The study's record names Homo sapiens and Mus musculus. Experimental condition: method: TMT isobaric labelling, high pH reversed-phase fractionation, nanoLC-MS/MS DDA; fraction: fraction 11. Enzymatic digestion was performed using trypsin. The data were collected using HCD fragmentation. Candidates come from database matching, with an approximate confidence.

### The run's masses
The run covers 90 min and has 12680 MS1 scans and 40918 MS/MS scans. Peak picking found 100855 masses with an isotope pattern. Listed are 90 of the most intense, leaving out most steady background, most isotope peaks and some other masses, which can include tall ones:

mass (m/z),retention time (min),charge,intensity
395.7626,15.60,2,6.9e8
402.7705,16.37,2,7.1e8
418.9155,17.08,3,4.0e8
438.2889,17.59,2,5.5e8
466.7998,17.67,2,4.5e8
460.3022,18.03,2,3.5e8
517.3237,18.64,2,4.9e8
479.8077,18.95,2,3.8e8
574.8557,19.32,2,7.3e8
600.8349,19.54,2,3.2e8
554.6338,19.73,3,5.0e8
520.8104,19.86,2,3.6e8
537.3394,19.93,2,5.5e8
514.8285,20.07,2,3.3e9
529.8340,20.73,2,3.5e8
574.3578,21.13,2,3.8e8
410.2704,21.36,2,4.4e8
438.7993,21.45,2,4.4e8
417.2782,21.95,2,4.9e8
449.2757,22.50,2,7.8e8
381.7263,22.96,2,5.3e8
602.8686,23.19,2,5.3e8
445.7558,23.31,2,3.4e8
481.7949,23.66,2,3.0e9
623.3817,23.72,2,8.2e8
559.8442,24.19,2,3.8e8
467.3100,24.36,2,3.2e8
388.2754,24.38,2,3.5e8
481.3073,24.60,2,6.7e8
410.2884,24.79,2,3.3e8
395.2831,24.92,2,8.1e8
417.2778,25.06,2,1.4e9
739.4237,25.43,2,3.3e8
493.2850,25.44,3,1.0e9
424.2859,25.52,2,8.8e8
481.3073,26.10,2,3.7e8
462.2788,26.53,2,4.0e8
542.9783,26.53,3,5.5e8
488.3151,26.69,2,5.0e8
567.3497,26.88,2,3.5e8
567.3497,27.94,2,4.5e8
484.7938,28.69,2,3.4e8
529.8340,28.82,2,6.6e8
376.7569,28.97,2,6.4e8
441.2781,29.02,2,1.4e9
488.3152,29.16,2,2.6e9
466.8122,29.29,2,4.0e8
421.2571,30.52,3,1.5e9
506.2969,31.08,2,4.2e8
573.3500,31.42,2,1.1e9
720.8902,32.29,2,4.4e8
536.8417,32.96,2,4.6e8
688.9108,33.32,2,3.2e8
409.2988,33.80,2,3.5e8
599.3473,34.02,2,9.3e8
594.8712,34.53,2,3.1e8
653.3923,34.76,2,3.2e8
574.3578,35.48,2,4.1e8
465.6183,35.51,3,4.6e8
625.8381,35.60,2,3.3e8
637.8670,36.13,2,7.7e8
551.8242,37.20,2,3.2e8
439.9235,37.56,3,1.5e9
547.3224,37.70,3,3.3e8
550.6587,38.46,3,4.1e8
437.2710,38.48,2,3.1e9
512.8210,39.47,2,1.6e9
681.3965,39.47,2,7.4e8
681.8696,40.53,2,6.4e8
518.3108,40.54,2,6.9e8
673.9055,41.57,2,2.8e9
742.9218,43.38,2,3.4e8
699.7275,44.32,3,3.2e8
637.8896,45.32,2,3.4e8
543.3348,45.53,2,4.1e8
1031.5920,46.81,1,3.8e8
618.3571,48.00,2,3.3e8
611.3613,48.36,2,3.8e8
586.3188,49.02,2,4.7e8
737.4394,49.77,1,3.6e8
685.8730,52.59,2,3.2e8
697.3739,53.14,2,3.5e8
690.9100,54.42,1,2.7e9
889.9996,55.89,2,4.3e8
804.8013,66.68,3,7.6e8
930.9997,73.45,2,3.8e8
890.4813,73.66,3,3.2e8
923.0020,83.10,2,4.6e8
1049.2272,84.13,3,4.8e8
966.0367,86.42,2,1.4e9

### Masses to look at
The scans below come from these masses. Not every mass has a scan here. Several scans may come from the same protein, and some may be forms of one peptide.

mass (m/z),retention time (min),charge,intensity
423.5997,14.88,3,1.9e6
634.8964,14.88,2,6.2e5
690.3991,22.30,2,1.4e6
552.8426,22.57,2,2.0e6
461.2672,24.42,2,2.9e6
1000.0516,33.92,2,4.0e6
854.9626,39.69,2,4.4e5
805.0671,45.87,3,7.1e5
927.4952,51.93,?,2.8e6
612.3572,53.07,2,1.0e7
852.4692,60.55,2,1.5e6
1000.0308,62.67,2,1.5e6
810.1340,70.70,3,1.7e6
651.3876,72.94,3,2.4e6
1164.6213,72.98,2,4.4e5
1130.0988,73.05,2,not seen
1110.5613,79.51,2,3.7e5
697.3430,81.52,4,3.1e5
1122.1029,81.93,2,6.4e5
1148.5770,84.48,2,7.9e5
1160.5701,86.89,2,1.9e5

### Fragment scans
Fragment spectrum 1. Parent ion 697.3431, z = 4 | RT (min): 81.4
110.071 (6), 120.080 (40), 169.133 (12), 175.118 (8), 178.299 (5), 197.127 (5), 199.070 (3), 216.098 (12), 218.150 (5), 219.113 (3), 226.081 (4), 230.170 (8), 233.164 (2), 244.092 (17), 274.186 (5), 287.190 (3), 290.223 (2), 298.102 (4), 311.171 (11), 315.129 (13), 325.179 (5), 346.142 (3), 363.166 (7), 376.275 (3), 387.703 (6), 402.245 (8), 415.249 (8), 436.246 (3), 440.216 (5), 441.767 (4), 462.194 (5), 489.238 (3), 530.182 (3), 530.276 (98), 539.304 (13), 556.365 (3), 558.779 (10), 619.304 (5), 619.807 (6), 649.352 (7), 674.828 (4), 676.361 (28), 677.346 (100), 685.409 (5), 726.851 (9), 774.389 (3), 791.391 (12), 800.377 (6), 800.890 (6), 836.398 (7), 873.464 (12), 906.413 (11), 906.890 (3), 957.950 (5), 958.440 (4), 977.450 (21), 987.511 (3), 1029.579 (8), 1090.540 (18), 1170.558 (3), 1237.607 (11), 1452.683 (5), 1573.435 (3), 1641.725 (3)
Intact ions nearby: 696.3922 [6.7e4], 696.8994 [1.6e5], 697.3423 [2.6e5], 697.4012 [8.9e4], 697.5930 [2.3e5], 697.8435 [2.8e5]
Peak identities: 110.07 = imm. H, 120.08 = imm. F, 169.13 = PV-CO internal, 175.12 = y1, 197.13 = PV internal, 216.10 = SQ internal, 219.11 = AF internal, 230.17 = tag ion, 244.09 = QD internal, 274.19 = y2, 287.19 = b1, 311.17 = PVN internal, 315.13 = NEA internal, 363.17 = FSQ internal, 402.25 = y3, 415.25 = b2, 440.22 = PVNE internal, 462.19 = NEAF internal, 530.28 = b3, 539.30 = y4, 619.30 = y10++, 619.81 = y10++ 13C, 649.35 = a4, 674.83 = y11-NH3++, 676.36 = y5, 677.35 = b4, 726.85 = y12++, 774.39 = b5, 791.39 = y6, 800.38 = y13++, 873.46 = b6, 906.41 = y7, 977.45 = y8, 987.51 = b7, 1090.54 = y9, 1170.56 = b9-NH3, 1237.61 = y10, 1452.68 = y12
ID: [TMT6plex]-GQDFPVNEAFSQFLADDHHQVR
Match confidence: very high, 99%

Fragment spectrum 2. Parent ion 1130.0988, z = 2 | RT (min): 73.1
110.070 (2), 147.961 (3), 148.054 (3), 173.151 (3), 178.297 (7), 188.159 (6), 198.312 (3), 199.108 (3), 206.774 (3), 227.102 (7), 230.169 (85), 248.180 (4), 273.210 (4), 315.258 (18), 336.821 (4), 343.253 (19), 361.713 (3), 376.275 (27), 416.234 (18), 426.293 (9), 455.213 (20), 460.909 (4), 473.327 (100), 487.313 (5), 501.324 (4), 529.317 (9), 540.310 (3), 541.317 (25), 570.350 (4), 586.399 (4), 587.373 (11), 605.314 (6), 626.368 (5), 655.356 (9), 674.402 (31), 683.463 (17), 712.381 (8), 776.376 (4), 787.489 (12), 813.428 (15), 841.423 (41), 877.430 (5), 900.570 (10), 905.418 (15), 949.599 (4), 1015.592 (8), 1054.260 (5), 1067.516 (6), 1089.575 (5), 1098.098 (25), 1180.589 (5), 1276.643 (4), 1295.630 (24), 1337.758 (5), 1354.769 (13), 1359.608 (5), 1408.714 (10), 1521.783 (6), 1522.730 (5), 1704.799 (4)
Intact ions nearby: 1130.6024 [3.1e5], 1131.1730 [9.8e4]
Peak identities: 230.17 = tag ion, 315.26 = a1, 343.25 = b1, 376.28 = y1, 426.29 = b2-CH4SO, 455.21 = PELD internal, 473.33 = y2, 541.32 = b3-CH4SO, 570.35 = y3-NH3, 587.37 = y3, 605.31 = b3, 655.36 = b4-CH4SO, 674.40 = y4, 712.38 = b5-CH4SO, 776.38 = b5, 787.49 = y5, 841.42 = b6-CH4SO, 877.43 = a6, 900.57 = y6, 905.42 = b6, 1015.59 = y7, 1067.52 = b8-CH4SO, 1098.10 = precursor-CH4SO++, 1295.63 = b10-CH4SO, 1337.76 = y10-NH3, 1354.77 = y10, 1359.61 = b10, 1408.71 = b11-CH4SO
ID: [TMT6plex]-LM[Oxidation]DNGEPELDIISNPK[TMT6plex]
Match confidence: very high, 99%

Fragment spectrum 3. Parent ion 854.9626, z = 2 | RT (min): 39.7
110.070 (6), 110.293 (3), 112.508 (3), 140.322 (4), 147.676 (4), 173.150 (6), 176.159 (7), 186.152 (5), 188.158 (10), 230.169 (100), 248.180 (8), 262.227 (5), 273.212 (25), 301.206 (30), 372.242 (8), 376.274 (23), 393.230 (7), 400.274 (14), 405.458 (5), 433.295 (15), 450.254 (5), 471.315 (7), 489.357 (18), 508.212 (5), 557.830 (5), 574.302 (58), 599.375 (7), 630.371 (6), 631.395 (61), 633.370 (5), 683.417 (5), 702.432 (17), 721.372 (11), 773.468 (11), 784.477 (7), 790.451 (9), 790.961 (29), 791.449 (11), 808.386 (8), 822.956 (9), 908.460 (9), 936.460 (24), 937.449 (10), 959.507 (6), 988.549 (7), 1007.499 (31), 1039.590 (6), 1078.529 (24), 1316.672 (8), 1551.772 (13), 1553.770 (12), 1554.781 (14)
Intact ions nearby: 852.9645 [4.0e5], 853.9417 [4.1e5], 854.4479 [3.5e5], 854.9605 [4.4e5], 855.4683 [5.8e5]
Peak identities: 230.17 = tag ion, 273.21 = a1, 301.21 = b1, 372.24 = b2, 376.27 = y1, 433.30 = y2, 574.30 = b4, 631.40 = y4, 702.43 = y5, 721.37 = b5, 773.47 = y6, 908.46 = a7, 936.46 = b7, 988.55 = y8, 1007.50 = b8, 1078.53 = b9
ID: [TMT6plex]-AASDFSQAAPTGK[TMT6plex]
Match confidence: high, 90%

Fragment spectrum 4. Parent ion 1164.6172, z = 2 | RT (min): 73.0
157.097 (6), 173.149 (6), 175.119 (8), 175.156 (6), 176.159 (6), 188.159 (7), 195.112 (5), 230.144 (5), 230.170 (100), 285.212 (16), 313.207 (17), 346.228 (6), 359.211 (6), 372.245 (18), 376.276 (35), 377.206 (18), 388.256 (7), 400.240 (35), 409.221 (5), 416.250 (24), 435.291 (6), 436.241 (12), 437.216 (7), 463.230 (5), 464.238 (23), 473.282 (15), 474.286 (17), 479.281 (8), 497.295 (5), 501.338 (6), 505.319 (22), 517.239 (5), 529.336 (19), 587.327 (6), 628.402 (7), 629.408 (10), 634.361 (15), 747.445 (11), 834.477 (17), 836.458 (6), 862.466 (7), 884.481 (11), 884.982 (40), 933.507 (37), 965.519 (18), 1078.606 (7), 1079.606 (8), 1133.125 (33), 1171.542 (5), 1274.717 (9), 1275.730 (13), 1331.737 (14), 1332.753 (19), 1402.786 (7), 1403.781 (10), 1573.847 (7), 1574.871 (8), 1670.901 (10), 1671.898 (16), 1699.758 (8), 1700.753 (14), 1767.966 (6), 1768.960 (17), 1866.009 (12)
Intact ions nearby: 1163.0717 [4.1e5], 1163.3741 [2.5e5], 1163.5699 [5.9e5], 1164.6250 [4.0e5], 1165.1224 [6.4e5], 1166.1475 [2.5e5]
Peak identities: 230.17 = tag ion, 376.28 = y1, 377.21 = b1, 400.24 = b2-CH4SO, 436.24 = a2, 437.22 = PPGNA internal, 463.23 = PPPGN internal, 464.24 = b2, 497.30 = b3-CH4SO, 505.32 = y2, 634.36 = y3, 747.45 = y4, 834.48 = y5, 862.47 = b7-CH4SO, 884.48 = y15++, 933.51 = b8-CH4SO, 965.52 = y6, 1078.61 = y7, 1079.61 = y7 13C, 1274.72 = y9, 1275.73 = y9 13C, 1331.74 = y10, 1402.79 = y11, 1403.78 = y11 13C, 1573.85 = y13, 1670.90 = y14, 1671.90 = y14 13C, 1767.97 = y15
ID: [TMT6plex]-M[Oxidation]SPPPGNAGPVIMSIEEK[TMT6plex]
Match confidence: low, 50%
Could also be: [TMT6plex]-M[Oxidation]SPPPGNAGPVIMSLEEK[TMT6plex], low, 50%

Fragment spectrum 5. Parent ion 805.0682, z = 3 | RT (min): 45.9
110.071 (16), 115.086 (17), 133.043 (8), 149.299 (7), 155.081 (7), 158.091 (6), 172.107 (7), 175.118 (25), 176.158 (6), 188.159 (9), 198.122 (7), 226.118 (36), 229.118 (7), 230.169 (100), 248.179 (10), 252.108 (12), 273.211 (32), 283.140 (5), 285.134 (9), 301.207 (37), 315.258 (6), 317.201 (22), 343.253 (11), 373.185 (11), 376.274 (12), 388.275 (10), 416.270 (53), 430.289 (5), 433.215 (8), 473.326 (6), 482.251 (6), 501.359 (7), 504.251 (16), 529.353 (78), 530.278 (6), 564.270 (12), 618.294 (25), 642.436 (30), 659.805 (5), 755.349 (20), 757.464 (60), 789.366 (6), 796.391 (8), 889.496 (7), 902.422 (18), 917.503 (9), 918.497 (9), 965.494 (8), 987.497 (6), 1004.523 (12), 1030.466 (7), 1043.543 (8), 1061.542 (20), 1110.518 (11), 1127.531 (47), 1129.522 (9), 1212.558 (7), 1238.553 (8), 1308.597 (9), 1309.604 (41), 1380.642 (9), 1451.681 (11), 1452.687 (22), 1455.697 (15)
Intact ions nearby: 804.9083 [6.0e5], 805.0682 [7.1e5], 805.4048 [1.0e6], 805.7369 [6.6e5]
Peak identities: 110.07 = imm. H, 133.04 = imm. C(cam), 155.08 = GP internal, 158.09 = y1-NH3, 175.12 = y1, 198.12 = PQ-CO internal, 226.12 = PQ internal, 229.12 = ID internal, 230.17 = tag ion, 252.11 = HN internal, 283.14 = GPQ internal, 285.13 = FH internal, 317.20 = b1, 373.19 = PQF internal, 388.28 = a2, 416.27 = b2, 433.22 = y4, 501.36 = a3, 504.25 = y5, 529.35 = b3, 564.27 = y10++, 618.29 = y6, 642.44 = b4, 755.35 = y7, 757.46 = b5, 889.50 = a6, 902.42 = y8, 917.50 = b6, 1004.52 = b7, 1043.54 = b8-H2O, 1061.54 = b8, 1127.53 = y10, 1238.55 = y11-NH3
ID: [TMT6plex]-SVIIDC[Carbamidomethyl]SGPQPQFHNAGSNR
Match confidence: very high, 99%

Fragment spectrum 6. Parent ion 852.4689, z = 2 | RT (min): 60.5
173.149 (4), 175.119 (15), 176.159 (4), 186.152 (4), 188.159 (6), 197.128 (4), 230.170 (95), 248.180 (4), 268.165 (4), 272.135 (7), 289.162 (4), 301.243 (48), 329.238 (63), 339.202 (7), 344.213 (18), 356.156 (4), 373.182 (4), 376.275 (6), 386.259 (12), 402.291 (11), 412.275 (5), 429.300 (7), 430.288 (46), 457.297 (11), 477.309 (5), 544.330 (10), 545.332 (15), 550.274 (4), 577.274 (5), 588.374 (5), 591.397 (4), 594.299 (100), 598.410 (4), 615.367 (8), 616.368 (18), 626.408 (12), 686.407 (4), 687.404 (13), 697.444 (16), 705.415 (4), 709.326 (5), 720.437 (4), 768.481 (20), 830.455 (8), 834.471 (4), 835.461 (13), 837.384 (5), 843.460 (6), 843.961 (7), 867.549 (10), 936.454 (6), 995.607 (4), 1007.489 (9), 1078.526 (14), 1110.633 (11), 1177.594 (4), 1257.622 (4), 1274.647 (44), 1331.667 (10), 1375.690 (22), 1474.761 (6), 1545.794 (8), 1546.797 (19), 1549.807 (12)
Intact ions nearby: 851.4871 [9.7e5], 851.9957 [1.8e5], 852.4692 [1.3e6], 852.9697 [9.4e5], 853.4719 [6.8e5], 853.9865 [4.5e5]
Peak identities: 175.12 = y1, 197.13 = PV internal, 230.17 = tag ion, 268.17 = PVA internal, 272.14 = y2-NH3, 289.16 = y2, 301.24 = a1, 329.24 = b1, 339.20 = PVAA internal, 373.18 = y3-NH3, 402.29 = a2, 412.28 = b2-H2O, 430.29 = b2, 577.27 = y5-NH3, 594.30 = y5, 598.41 = a4, 626.41 = b4, 697.44 = b5, 709.33 = y6, 768.48 = b6, 837.38 = y7, 843.46 = precursor-H2O++, 843.96 = precursor-NH3++, 867.55 = b7, 936.45 = y8, 995.61 = b8, 1007.49 = y9, 1078.53 = y10, 1110.63 = b9, 1177.59 = y11, 1257.62 = y12-NH3, 1274.65 = y12, 1375.69 = y13
ID: [TMT6plex]-VTPVAAVQDGFTNR
Match confidence: very high, 99%

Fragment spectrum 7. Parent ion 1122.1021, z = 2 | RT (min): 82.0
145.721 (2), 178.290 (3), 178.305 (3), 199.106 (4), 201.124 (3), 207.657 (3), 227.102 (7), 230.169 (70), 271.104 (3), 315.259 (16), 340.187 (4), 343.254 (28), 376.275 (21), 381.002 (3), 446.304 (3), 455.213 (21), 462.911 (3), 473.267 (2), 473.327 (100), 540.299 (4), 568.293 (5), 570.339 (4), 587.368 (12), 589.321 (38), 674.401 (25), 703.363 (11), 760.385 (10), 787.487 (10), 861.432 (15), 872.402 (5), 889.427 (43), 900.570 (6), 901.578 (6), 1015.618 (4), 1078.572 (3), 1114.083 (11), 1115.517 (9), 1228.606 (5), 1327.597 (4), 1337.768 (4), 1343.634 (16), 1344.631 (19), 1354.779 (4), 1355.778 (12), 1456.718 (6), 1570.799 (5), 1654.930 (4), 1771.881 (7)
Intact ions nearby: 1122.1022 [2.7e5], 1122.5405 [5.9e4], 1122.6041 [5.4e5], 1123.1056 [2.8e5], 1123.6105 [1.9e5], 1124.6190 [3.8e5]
Compared with scan 2, this peptide measures about 15.99 Da lighter. The peaks in common include scan 2's b1, y1, y2, y3, y4, y5, y6 and y10. Moved by the same mass: that scan's b3 to 589.32, b5 to 760.39, b6 to 889.43, b10 to 1343.63.
Peak identities: 199.11 = EP-CO internal, 201.12 = IS internal, 227.10 = EP internal, 230.17 = tag ion, 315.26 = a1, 340.19 = PEL internal, 343.25 = b1, 376.28 = y1, 446.30 = a2, 455.21 = PELD internal, 473.33 = y2, 568.29 = PELDI internal, 570.34 = y3-NH3, 587.37 = y3, 589.32 = b3, 674.40 = y4, 703.36 = b4, 760.39 = b5, 787.49 = y5, 861.43 = a6, 872.40 = b6-NH3, 889.43 = b6, 900.57 = y6, 901.58 = y6 13C, 1115.52 = b8, 1228.61 = b9, 1343.63 = b10, 1344.63 = b10 13C, 1354.78 = y10, 1456.72 = b11
ID: [TMT6plex]-LMDNGEPELDIISNPK[TMT6plex]
Match confidence: very high, 99%

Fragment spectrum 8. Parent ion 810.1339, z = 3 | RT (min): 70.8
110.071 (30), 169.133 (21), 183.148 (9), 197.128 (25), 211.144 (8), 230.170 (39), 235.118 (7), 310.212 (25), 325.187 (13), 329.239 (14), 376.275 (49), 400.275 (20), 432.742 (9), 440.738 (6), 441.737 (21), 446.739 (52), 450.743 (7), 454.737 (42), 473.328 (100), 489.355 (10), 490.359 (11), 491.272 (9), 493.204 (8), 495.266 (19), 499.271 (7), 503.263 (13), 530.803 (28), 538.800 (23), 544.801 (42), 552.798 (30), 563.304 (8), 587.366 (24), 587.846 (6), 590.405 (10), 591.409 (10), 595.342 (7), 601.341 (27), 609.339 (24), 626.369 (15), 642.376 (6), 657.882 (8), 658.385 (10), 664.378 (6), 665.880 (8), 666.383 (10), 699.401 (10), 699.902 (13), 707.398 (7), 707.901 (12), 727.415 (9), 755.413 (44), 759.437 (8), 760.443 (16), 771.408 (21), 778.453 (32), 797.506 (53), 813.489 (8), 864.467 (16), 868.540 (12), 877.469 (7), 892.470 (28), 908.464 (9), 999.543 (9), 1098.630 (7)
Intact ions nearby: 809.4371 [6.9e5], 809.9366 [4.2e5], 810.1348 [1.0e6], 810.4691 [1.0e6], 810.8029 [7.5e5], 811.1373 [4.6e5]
Peak identities: no ion series assigned
ID: no reliable match

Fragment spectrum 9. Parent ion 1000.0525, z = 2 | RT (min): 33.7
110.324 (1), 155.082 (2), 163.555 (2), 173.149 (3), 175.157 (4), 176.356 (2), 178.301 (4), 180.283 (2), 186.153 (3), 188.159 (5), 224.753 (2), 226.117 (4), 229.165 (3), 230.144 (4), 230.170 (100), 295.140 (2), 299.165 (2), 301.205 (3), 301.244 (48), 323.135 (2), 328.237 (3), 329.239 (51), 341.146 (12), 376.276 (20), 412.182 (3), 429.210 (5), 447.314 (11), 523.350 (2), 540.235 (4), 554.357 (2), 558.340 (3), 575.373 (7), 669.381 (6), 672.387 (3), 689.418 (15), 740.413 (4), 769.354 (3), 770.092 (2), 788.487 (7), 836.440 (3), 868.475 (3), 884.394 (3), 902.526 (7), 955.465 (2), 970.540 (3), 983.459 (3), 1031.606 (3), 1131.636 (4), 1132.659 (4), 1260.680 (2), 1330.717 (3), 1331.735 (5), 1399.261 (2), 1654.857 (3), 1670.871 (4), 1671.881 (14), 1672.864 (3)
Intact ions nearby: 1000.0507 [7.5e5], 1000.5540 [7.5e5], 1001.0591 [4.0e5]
Peak identities: 155.08 = PG internal, 226.12 = PGA internal, 230.17 = tag ion, 301.24 = a1, 329.24 = b1, 341.15 = PGAD internal, 376.28 = y1, 412.18 = PGADA internal, 429.21 = AQTQ internal, 447.31 = y2, 554.36 = b4, 558.34 = y3-NH3, 575.37 = y3, 669.38 = b5, 672.39 = y4-NH3, 689.42 = y4, 740.41 = b6, 788.49 = y5, 868.48 = b7, 902.53 = y6, 1131.64 = y8, 1330.72 = y10, 1670.87 = y14
ID: [TMT6plex]-VPGADAQTQNVNQAK[TMT6plex]
Match confidence: very high, 99%

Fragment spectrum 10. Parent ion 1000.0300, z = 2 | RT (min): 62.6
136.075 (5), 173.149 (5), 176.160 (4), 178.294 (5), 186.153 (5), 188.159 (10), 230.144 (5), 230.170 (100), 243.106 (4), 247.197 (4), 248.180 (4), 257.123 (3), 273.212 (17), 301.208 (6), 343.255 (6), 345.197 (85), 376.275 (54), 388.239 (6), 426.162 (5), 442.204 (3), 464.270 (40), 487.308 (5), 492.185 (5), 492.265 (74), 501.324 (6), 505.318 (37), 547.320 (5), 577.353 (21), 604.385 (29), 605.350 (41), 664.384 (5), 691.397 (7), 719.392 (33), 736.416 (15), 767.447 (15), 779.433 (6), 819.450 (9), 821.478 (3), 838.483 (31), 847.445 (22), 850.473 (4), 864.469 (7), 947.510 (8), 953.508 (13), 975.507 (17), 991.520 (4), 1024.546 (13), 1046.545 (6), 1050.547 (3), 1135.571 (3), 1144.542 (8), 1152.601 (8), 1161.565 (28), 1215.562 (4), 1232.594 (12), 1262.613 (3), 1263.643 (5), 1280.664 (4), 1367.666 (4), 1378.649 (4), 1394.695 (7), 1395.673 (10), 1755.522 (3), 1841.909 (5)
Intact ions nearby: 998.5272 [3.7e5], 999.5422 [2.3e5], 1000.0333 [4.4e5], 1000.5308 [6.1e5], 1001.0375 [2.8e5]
Peak identities: 136.08 = imm. Y, 230.17 = tag ion, 243.11 = NQ internal, 257.12 = QQ internal, 345.20 = b1, 376.28 = y1, 442.20 = NQQA internal, 464.27 = a2, 487.31 = y2-H2O, 492.27 = b2, 505.32 = y2, 577.35 = a3, 604.39 = y3, 605.35 = b3, 691.40 = a4, 719.39 = b4, 767.45 = y4, 819.45 = a5, 838.48 = y5, 847.45 = b5, 947.51 = a6, 953.51 = y6, 975.51 = b6, 991.52 = precursor-NH3++, 1024.55 = y7, 1046.55 = b7, 1135.57 = y8-NH3, 1144.54 = b8-NH3, 1152.60 = y8, 1161.57 = b8, 1232.59 = b9, 1263.64 = y9-NH3, 1280.66 = y9, 1367.67 = a10, 1378.65 = b10-NH3, 1394.70 = y10, 1395.67 = b10
ID: [TMT6plex]-DFINQQADAYVEK[TMT6plex]
Match confidence: very high, 99%

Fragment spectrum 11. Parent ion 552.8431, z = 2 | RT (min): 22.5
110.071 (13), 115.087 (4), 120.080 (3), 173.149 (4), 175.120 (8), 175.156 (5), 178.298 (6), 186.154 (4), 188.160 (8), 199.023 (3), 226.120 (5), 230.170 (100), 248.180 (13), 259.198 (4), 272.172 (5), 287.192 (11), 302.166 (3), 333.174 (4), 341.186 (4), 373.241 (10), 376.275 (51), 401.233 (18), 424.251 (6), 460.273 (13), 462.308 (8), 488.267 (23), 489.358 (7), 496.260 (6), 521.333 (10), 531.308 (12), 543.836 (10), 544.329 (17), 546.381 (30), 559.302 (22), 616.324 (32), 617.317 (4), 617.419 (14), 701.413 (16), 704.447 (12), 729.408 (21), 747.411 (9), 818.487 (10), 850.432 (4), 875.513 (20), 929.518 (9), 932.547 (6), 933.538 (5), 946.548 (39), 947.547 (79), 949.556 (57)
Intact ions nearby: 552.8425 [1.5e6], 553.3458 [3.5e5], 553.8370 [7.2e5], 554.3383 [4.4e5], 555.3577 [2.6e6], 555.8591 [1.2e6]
Peak identities: 230.17 = tag ion, 259.20 = a1, 287.19 = b1, 373.24 = a2, 376.28 = y1, 401.23 = b2, 460.27 = a3, 488.27 = b3, 489.36 = y2, 531.31 = a4, 543.84 = precursor-H2O++, 544.33 = precursor-NH3++, 546.38 = y3, 559.30 = b4, 616.32 = b5, 617.42 = y4, 701.41 = a6, 704.45 = y5, 729.41 = b6, 818.49 = y6
ID: [TMT6plex]-GNSAGIK[TMT6plex]
Match confidence: very high, 99%

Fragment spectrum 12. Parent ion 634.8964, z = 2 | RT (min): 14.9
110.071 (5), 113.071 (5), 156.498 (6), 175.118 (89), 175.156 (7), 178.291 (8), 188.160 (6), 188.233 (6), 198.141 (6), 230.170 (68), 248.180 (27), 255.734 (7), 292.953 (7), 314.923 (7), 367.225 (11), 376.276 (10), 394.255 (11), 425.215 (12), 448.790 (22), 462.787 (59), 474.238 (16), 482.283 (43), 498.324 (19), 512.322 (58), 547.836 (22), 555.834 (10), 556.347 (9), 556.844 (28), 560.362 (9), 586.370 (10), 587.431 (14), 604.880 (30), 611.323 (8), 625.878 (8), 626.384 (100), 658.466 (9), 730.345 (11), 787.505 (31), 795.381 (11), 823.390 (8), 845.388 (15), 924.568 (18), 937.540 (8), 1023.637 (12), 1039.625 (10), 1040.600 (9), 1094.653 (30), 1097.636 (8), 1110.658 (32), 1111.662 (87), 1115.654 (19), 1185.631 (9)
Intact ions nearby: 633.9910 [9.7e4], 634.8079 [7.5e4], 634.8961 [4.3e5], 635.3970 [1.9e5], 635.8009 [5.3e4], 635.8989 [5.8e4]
Peak identities: 110.07 = imm. H, 175.12 = y1, 230.17 = tag ion, 462.79 = b4++, 482.28 = y4, 512.32 = b5++, 547.84 = b6++, 587.43 = b1, 611.32 = y5, 626.38 = precursor-NH3++, 658.47 = b2, 787.51 = b3, 924.57 = b4, 1023.64 = b5
ID: [TMT6plex]-K[TMT6plex]AEHVAR
Match confidence: very high, 98%

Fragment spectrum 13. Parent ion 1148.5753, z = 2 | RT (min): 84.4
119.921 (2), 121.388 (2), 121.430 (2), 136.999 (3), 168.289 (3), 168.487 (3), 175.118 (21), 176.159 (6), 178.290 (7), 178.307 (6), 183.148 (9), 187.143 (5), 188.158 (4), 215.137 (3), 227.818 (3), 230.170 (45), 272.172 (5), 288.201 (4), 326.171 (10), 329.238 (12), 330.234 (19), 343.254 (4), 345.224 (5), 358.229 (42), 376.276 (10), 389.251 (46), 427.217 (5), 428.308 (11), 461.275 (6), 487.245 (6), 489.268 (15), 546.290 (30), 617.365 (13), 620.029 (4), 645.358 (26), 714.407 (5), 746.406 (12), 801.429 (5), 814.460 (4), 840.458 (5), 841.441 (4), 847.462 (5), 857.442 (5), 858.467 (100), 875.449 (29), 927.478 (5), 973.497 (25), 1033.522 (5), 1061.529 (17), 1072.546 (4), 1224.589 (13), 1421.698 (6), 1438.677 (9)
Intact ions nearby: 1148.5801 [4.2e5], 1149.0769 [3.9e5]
Peak identities: 175.12 = y1, 187.14 = TL-CO internal, 215.14 = TL internal, 230.17 = tag ion, 288.20 = y2, 326.17 = PID internal, 330.23 = a1, 358.23 = b1, 389.25 = y3, 427.22 = PIDT internal, 461.28 = a2, 487.25 = y9++, 489.27 = b2, 546.29 = b3, 617.37 = y5, 645.36 = b4, 714.41 = y6, 746.41 = b5, 840.46 = y8-H2O, 841.44 = y8-NH3, 857.44 = b6-H2O, 858.47 = y8, 875.45 = b6, 973.50 = y9, 1061.53 = b7, 1224.59 = b8, 1421.70 = y12, 1438.68 = b10
ID: [TMT6plex]-QMGVTEWYVN[Deamidated]GSPIDTLR
Match confidence: very high, 99%

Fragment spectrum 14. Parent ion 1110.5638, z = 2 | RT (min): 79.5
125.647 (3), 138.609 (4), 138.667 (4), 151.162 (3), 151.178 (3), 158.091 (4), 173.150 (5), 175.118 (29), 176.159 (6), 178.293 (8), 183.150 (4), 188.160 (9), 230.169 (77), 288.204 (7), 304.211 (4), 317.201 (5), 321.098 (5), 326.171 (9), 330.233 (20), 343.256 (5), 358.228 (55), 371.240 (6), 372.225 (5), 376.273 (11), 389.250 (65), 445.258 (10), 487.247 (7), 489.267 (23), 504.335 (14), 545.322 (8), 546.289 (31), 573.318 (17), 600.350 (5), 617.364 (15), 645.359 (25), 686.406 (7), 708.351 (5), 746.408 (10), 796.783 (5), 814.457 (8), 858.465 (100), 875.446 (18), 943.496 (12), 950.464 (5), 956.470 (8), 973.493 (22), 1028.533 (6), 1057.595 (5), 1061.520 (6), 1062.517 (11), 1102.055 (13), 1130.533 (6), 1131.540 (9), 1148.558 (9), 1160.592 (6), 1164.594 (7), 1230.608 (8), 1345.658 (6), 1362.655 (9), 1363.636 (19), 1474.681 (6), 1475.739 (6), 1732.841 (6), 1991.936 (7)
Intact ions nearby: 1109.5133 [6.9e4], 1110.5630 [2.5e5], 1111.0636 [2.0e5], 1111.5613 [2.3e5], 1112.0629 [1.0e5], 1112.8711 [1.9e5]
Peak identities: 158.09 = y1-NH3, 175.12 = y1, 230.17 = tag ion, 288.20 = y2, 326.17 = PID internal, 330.23 = a1, 358.23 = b1, 371.24 = y3-H2O, 372.23 = y3-NH3, 389.25 = y3, 487.25 = y9++, 489.27 = b2, 546.29 = b3, 617.36 = y5, 645.36 = b4, 746.41 = b5, 858.47 = y8, 875.45 = b6, 956.47 = y9-NH3, 973.49 = y9, 1061.52 = b7, 1102.06 = precursor-NH3++, 1131.54 = b8-NH3, 1148.56 = b8, 1230.61 = b9-NH3, 1345.66 = y12, 1362.66 = b10
ID: [TMT6plex]-QMGVTEWSVN[Deamidated]GSPIDTLR
Match confidence: very high, 99%

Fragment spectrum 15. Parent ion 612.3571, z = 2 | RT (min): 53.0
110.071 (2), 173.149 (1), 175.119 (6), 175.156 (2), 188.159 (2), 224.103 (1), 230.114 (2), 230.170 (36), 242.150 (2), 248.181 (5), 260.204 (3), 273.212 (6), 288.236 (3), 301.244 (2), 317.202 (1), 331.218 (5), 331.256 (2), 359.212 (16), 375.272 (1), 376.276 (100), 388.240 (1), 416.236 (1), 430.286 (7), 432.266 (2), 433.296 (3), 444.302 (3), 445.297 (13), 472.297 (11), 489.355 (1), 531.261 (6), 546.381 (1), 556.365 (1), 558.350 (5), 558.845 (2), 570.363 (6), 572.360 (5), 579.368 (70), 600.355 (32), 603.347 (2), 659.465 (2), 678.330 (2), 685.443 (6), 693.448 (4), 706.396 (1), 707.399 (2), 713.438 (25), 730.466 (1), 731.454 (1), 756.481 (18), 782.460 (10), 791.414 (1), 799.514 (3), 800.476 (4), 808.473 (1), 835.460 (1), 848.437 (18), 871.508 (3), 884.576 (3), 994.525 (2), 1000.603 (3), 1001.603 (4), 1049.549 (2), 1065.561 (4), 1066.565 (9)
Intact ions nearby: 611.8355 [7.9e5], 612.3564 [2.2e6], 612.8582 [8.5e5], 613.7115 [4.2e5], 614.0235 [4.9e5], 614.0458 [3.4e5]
Peak identities: 230.17 = tag ion, 376.28 = y1, 388.24 = a2, 416.24 = b2, 433.30 = y2, 531.26 = b3, 546.38 = y3, 603.35 = precursor-H2O++, 678.33 = b4, 693.45 = y4, 791.41 = b5, 808.47 = y5, 848.44 = b6
ID: [TMT6plex]-GEDFLGK[TMT6plex]
Match confidence: high, 95%

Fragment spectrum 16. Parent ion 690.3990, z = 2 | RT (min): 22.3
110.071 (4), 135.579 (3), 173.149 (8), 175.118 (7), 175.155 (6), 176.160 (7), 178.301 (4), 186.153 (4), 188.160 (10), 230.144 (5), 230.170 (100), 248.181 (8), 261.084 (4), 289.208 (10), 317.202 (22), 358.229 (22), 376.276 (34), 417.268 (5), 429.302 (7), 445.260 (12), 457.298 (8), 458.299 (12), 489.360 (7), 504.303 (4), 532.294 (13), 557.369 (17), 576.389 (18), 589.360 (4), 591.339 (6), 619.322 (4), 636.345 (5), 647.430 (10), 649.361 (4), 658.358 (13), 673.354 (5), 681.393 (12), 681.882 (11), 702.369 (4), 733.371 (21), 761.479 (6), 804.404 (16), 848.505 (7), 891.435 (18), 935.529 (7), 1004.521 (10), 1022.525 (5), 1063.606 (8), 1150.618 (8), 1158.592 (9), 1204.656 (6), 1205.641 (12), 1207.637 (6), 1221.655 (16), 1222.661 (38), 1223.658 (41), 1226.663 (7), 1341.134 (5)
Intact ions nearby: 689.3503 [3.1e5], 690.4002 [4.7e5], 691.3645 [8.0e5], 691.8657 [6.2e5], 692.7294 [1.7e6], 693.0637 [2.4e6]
Peak identities: 230.17 = tag ion, 289.21 = a1, 317.20 = b1, 376.28 = y1, 417.27 = a2, 445.26 = b2, 489.36 = y2, 504.30 = a3, 532.29 = b3, 576.39 = y3, 619.32 = b4, 647.43 = y4, 681.39 = precursor-H2O++, 681.88 = precursor-NH3++, 733.37 = b5, 761.48 = y5, 804.40 = b6, 848.51 = y6, 891.44 = b7, 935.53 = y7, 1004.52 = b8, 1063.61 = y8
ID: [TMT6plex]-SQSSNASLK[TMT6plex]
Match confidence: very high, 99%

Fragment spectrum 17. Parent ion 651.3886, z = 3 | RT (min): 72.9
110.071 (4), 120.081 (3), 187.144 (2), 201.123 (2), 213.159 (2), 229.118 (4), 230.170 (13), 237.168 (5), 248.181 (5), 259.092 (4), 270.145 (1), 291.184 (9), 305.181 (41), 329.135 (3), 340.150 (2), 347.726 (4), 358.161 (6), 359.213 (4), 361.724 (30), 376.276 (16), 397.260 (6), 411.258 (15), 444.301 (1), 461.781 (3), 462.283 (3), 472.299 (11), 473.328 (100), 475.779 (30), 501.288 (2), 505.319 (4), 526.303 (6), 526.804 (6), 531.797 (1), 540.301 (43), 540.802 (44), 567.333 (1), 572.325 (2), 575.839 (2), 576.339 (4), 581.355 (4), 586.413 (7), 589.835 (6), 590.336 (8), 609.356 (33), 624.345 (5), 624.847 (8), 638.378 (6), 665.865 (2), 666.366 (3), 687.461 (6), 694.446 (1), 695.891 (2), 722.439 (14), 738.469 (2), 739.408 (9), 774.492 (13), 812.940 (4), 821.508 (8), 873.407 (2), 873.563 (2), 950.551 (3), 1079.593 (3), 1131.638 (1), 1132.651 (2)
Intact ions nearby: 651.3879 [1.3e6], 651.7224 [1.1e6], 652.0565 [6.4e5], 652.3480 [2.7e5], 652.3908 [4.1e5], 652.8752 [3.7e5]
Peak identities: 110.07 = imm. H, 201.12 = VE-CO internal, 213.16 = LV internal, 229.12 = VE internal, 230.17 = tag ion, 237.17 = y2++, 259.09 = EE internal, 305.18 = b3++, 340.15 = VEE-H2O internal, 358.16 = VEE internal, 359.21 = b1, 361.72 = b4++, 376.28 = y1, 411.26 = b5++, 444.30 = a2, 472.30 = b2, 473.33 = y2, 475.78 = b6++, 540.30 = b7++, 540.80 = b7++ 13C, 581.36 = a3, 586.41 = y3, 589.84 = b8++, 590.34 = b8++ 13C, 609.36 = b3, 624.35 = b9-H2O++, 687.46 = y4, 694.45 = a4, 722.44 = b4, 774.49 = y5, 821.51 = b5, 873.56 = y6, 950.55 = b6, 1079.59 = b7, 1131.64 = y8, 1132.65 = y8 13C
ID: [TMT6plex]-ELHLVEEVSTLPK[TMT6plex]
Match confidence: very high, 99%

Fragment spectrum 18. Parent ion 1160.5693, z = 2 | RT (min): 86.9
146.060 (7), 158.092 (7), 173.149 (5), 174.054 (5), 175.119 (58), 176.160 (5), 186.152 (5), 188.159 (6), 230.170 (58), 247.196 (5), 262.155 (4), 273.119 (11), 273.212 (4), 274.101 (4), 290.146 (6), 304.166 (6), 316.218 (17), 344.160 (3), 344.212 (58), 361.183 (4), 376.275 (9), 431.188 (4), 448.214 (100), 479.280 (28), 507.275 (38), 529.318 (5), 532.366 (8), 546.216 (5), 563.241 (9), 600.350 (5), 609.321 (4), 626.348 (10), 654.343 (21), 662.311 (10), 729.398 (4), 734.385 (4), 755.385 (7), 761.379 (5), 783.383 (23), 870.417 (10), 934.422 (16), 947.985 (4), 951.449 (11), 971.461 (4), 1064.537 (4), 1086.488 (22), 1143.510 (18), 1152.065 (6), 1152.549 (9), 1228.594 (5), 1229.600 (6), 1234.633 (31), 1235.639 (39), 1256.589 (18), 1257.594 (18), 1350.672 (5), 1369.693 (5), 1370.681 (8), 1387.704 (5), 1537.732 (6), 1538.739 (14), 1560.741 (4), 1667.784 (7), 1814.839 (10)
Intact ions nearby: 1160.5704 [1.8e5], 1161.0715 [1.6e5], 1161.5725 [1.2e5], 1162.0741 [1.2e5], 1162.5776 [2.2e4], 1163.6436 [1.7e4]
Peak identities: 158.09 = y1-NH3, 175.12 = y1, 230.17 = tag ion, 273.12 = y2-NH3, 274.10 = TDG internal, 290.15 = y2, 304.17 = IW[Trp->Kynurenin] internal, 316.22 = a1, 344.16 = y3-NH3, 344.21 = b1, 361.18 = y3, 431.19 = y4-NH3, 448.21 = y4, 479.28 = a2, 507.28 = b2, 546.22 = y5-NH3, 563.24 = y5, 626.35 = a3, 654.34 = b3, 662.31 = y6, 761.38 = y7, 783.38 = b4, 870.42 = b5, 934.42 = y8-NH3, 951.45 = y8, 971.46 = b6, 1064.54 = y9, 1086.49 = b7, 1143.51 = b8, 1152.07 = precursor-NH3++, 1228.59 = a9, 1229.60 = a9 13C, 1234.63 = y11, 1235.64 = y11 13C, 1256.59 = b9, 1257.59 = b9 13C, 1369.69 = b10, 1537.73 = y14
ID: [TMT6plex]-NYFESTDGLIW[Trp->Kynurenin]VVDSADR
Match confidence: high, 90%

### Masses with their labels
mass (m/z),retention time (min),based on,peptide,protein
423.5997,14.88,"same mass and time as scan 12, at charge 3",[TMT6plex]-K[TMT6plex]AEHVAR,Morc2a (or a close relative)
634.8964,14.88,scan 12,[TMT6plex]-K[TMT6plex]AEHVAR,Morc2a (or a close relative)
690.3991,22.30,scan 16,[TMT6plex]-SQSSNASLK[TMT6plex],Fndc3c1
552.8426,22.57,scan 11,[TMT6plex]-GNSAGIK[TMT6plex],Pdzd8
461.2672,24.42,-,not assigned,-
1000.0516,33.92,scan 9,[TMT6plex]-VPGADAQTQNVNQAK[TMT6plex],Maged1
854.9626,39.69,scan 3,[TMT6plex]-AASDFSQAAPTGK[TMT6plex],Maged1
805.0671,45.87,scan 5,[TMT6plex]-SVIIDC[Carbamidomethyl]SGPQPQFHNAGSNR,Protein Njmu-R1 (Q9CYI0)
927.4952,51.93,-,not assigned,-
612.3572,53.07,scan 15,[TMT6plex]-GEDFLGK[TMT6plex],Atm
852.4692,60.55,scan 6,[TMT6plex]-VTPVAAVQDGFTNR,Scg3
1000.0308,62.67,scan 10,[TMT6plex]-DFINQQADAYVEK[TMT6plex],Scg3
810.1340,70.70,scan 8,not assigned,-
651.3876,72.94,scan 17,[TMT6plex]-ELHLVEEVSTLPK[TMT6plex],Pdzd8
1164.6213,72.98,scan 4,[TMT6plex]-M[Oxidation]SPPPGNAGPVIMSIEEK[TMT6plex] (I or L uncertain),Pabpn1 (or a close relative)
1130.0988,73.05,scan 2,[TMT6plex]-LM[Oxidation]DNGEPELDIISNPK[TMT6plex],Morc2a
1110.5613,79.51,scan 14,[TMT6plex]-QMGVTEWSVN[Deamidated]GSPIDTLR,Wiz
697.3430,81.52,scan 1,[TMT6plex]-GQDFPVNEAFSQFLADDHHQVR,Atm
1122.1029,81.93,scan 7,[TMT6plex]-LMDNGEPELDIISNPK[TMT6plex],Morc2a
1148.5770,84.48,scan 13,[TMT6plex]-QMGVTEWYVN[Deamidated]GSPIDTLR,Wiz
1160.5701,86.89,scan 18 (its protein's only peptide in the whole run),[TMT6plex]-NYFESTDGLIW[Trp->Kynurenin]VVDSADR,Arl2 (rests on one peptide)

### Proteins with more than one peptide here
- Scans 1 and 15: 2 peptides of Serine-protein kinase ATM (Atm, Q62388). These scans cover residues 1067-1088 and 1327-1333 of its 3066 residues.
- Scans 2, 7 and 12: 2 peptides of ATPase MORC2A (Morc2a, Q69ZX6). These scans cover residues 206-221 and 294-300 of its 1030 residues. 1 of the peptides could also come from a close relative.
- Scans 3 and 9: 2 peptides of Melanoma-associated antigen D1 (Maged1, Q9QYH6). These scans cover residues 126-138 and 189-203 of its 775 residues.
- Scans 6 and 10: 2 peptides of Secretogranin-3 (Scg3, P47867). These scans cover residues 233-246 and 441-453 of its 471 residues.
- Scans 11 and 17: 2 peptides of PDZ domain-containing protein 8 (Pdzd8, B9EJ80). These scans cover residues 807-819 and 987-993 of its 1147 residues.
- Scans 13 and 14: 2 peptides of Protein Wiz (Wiz, O88286). These scans cover residues 1101-1118 and 1285-1302 of its 1684 residues.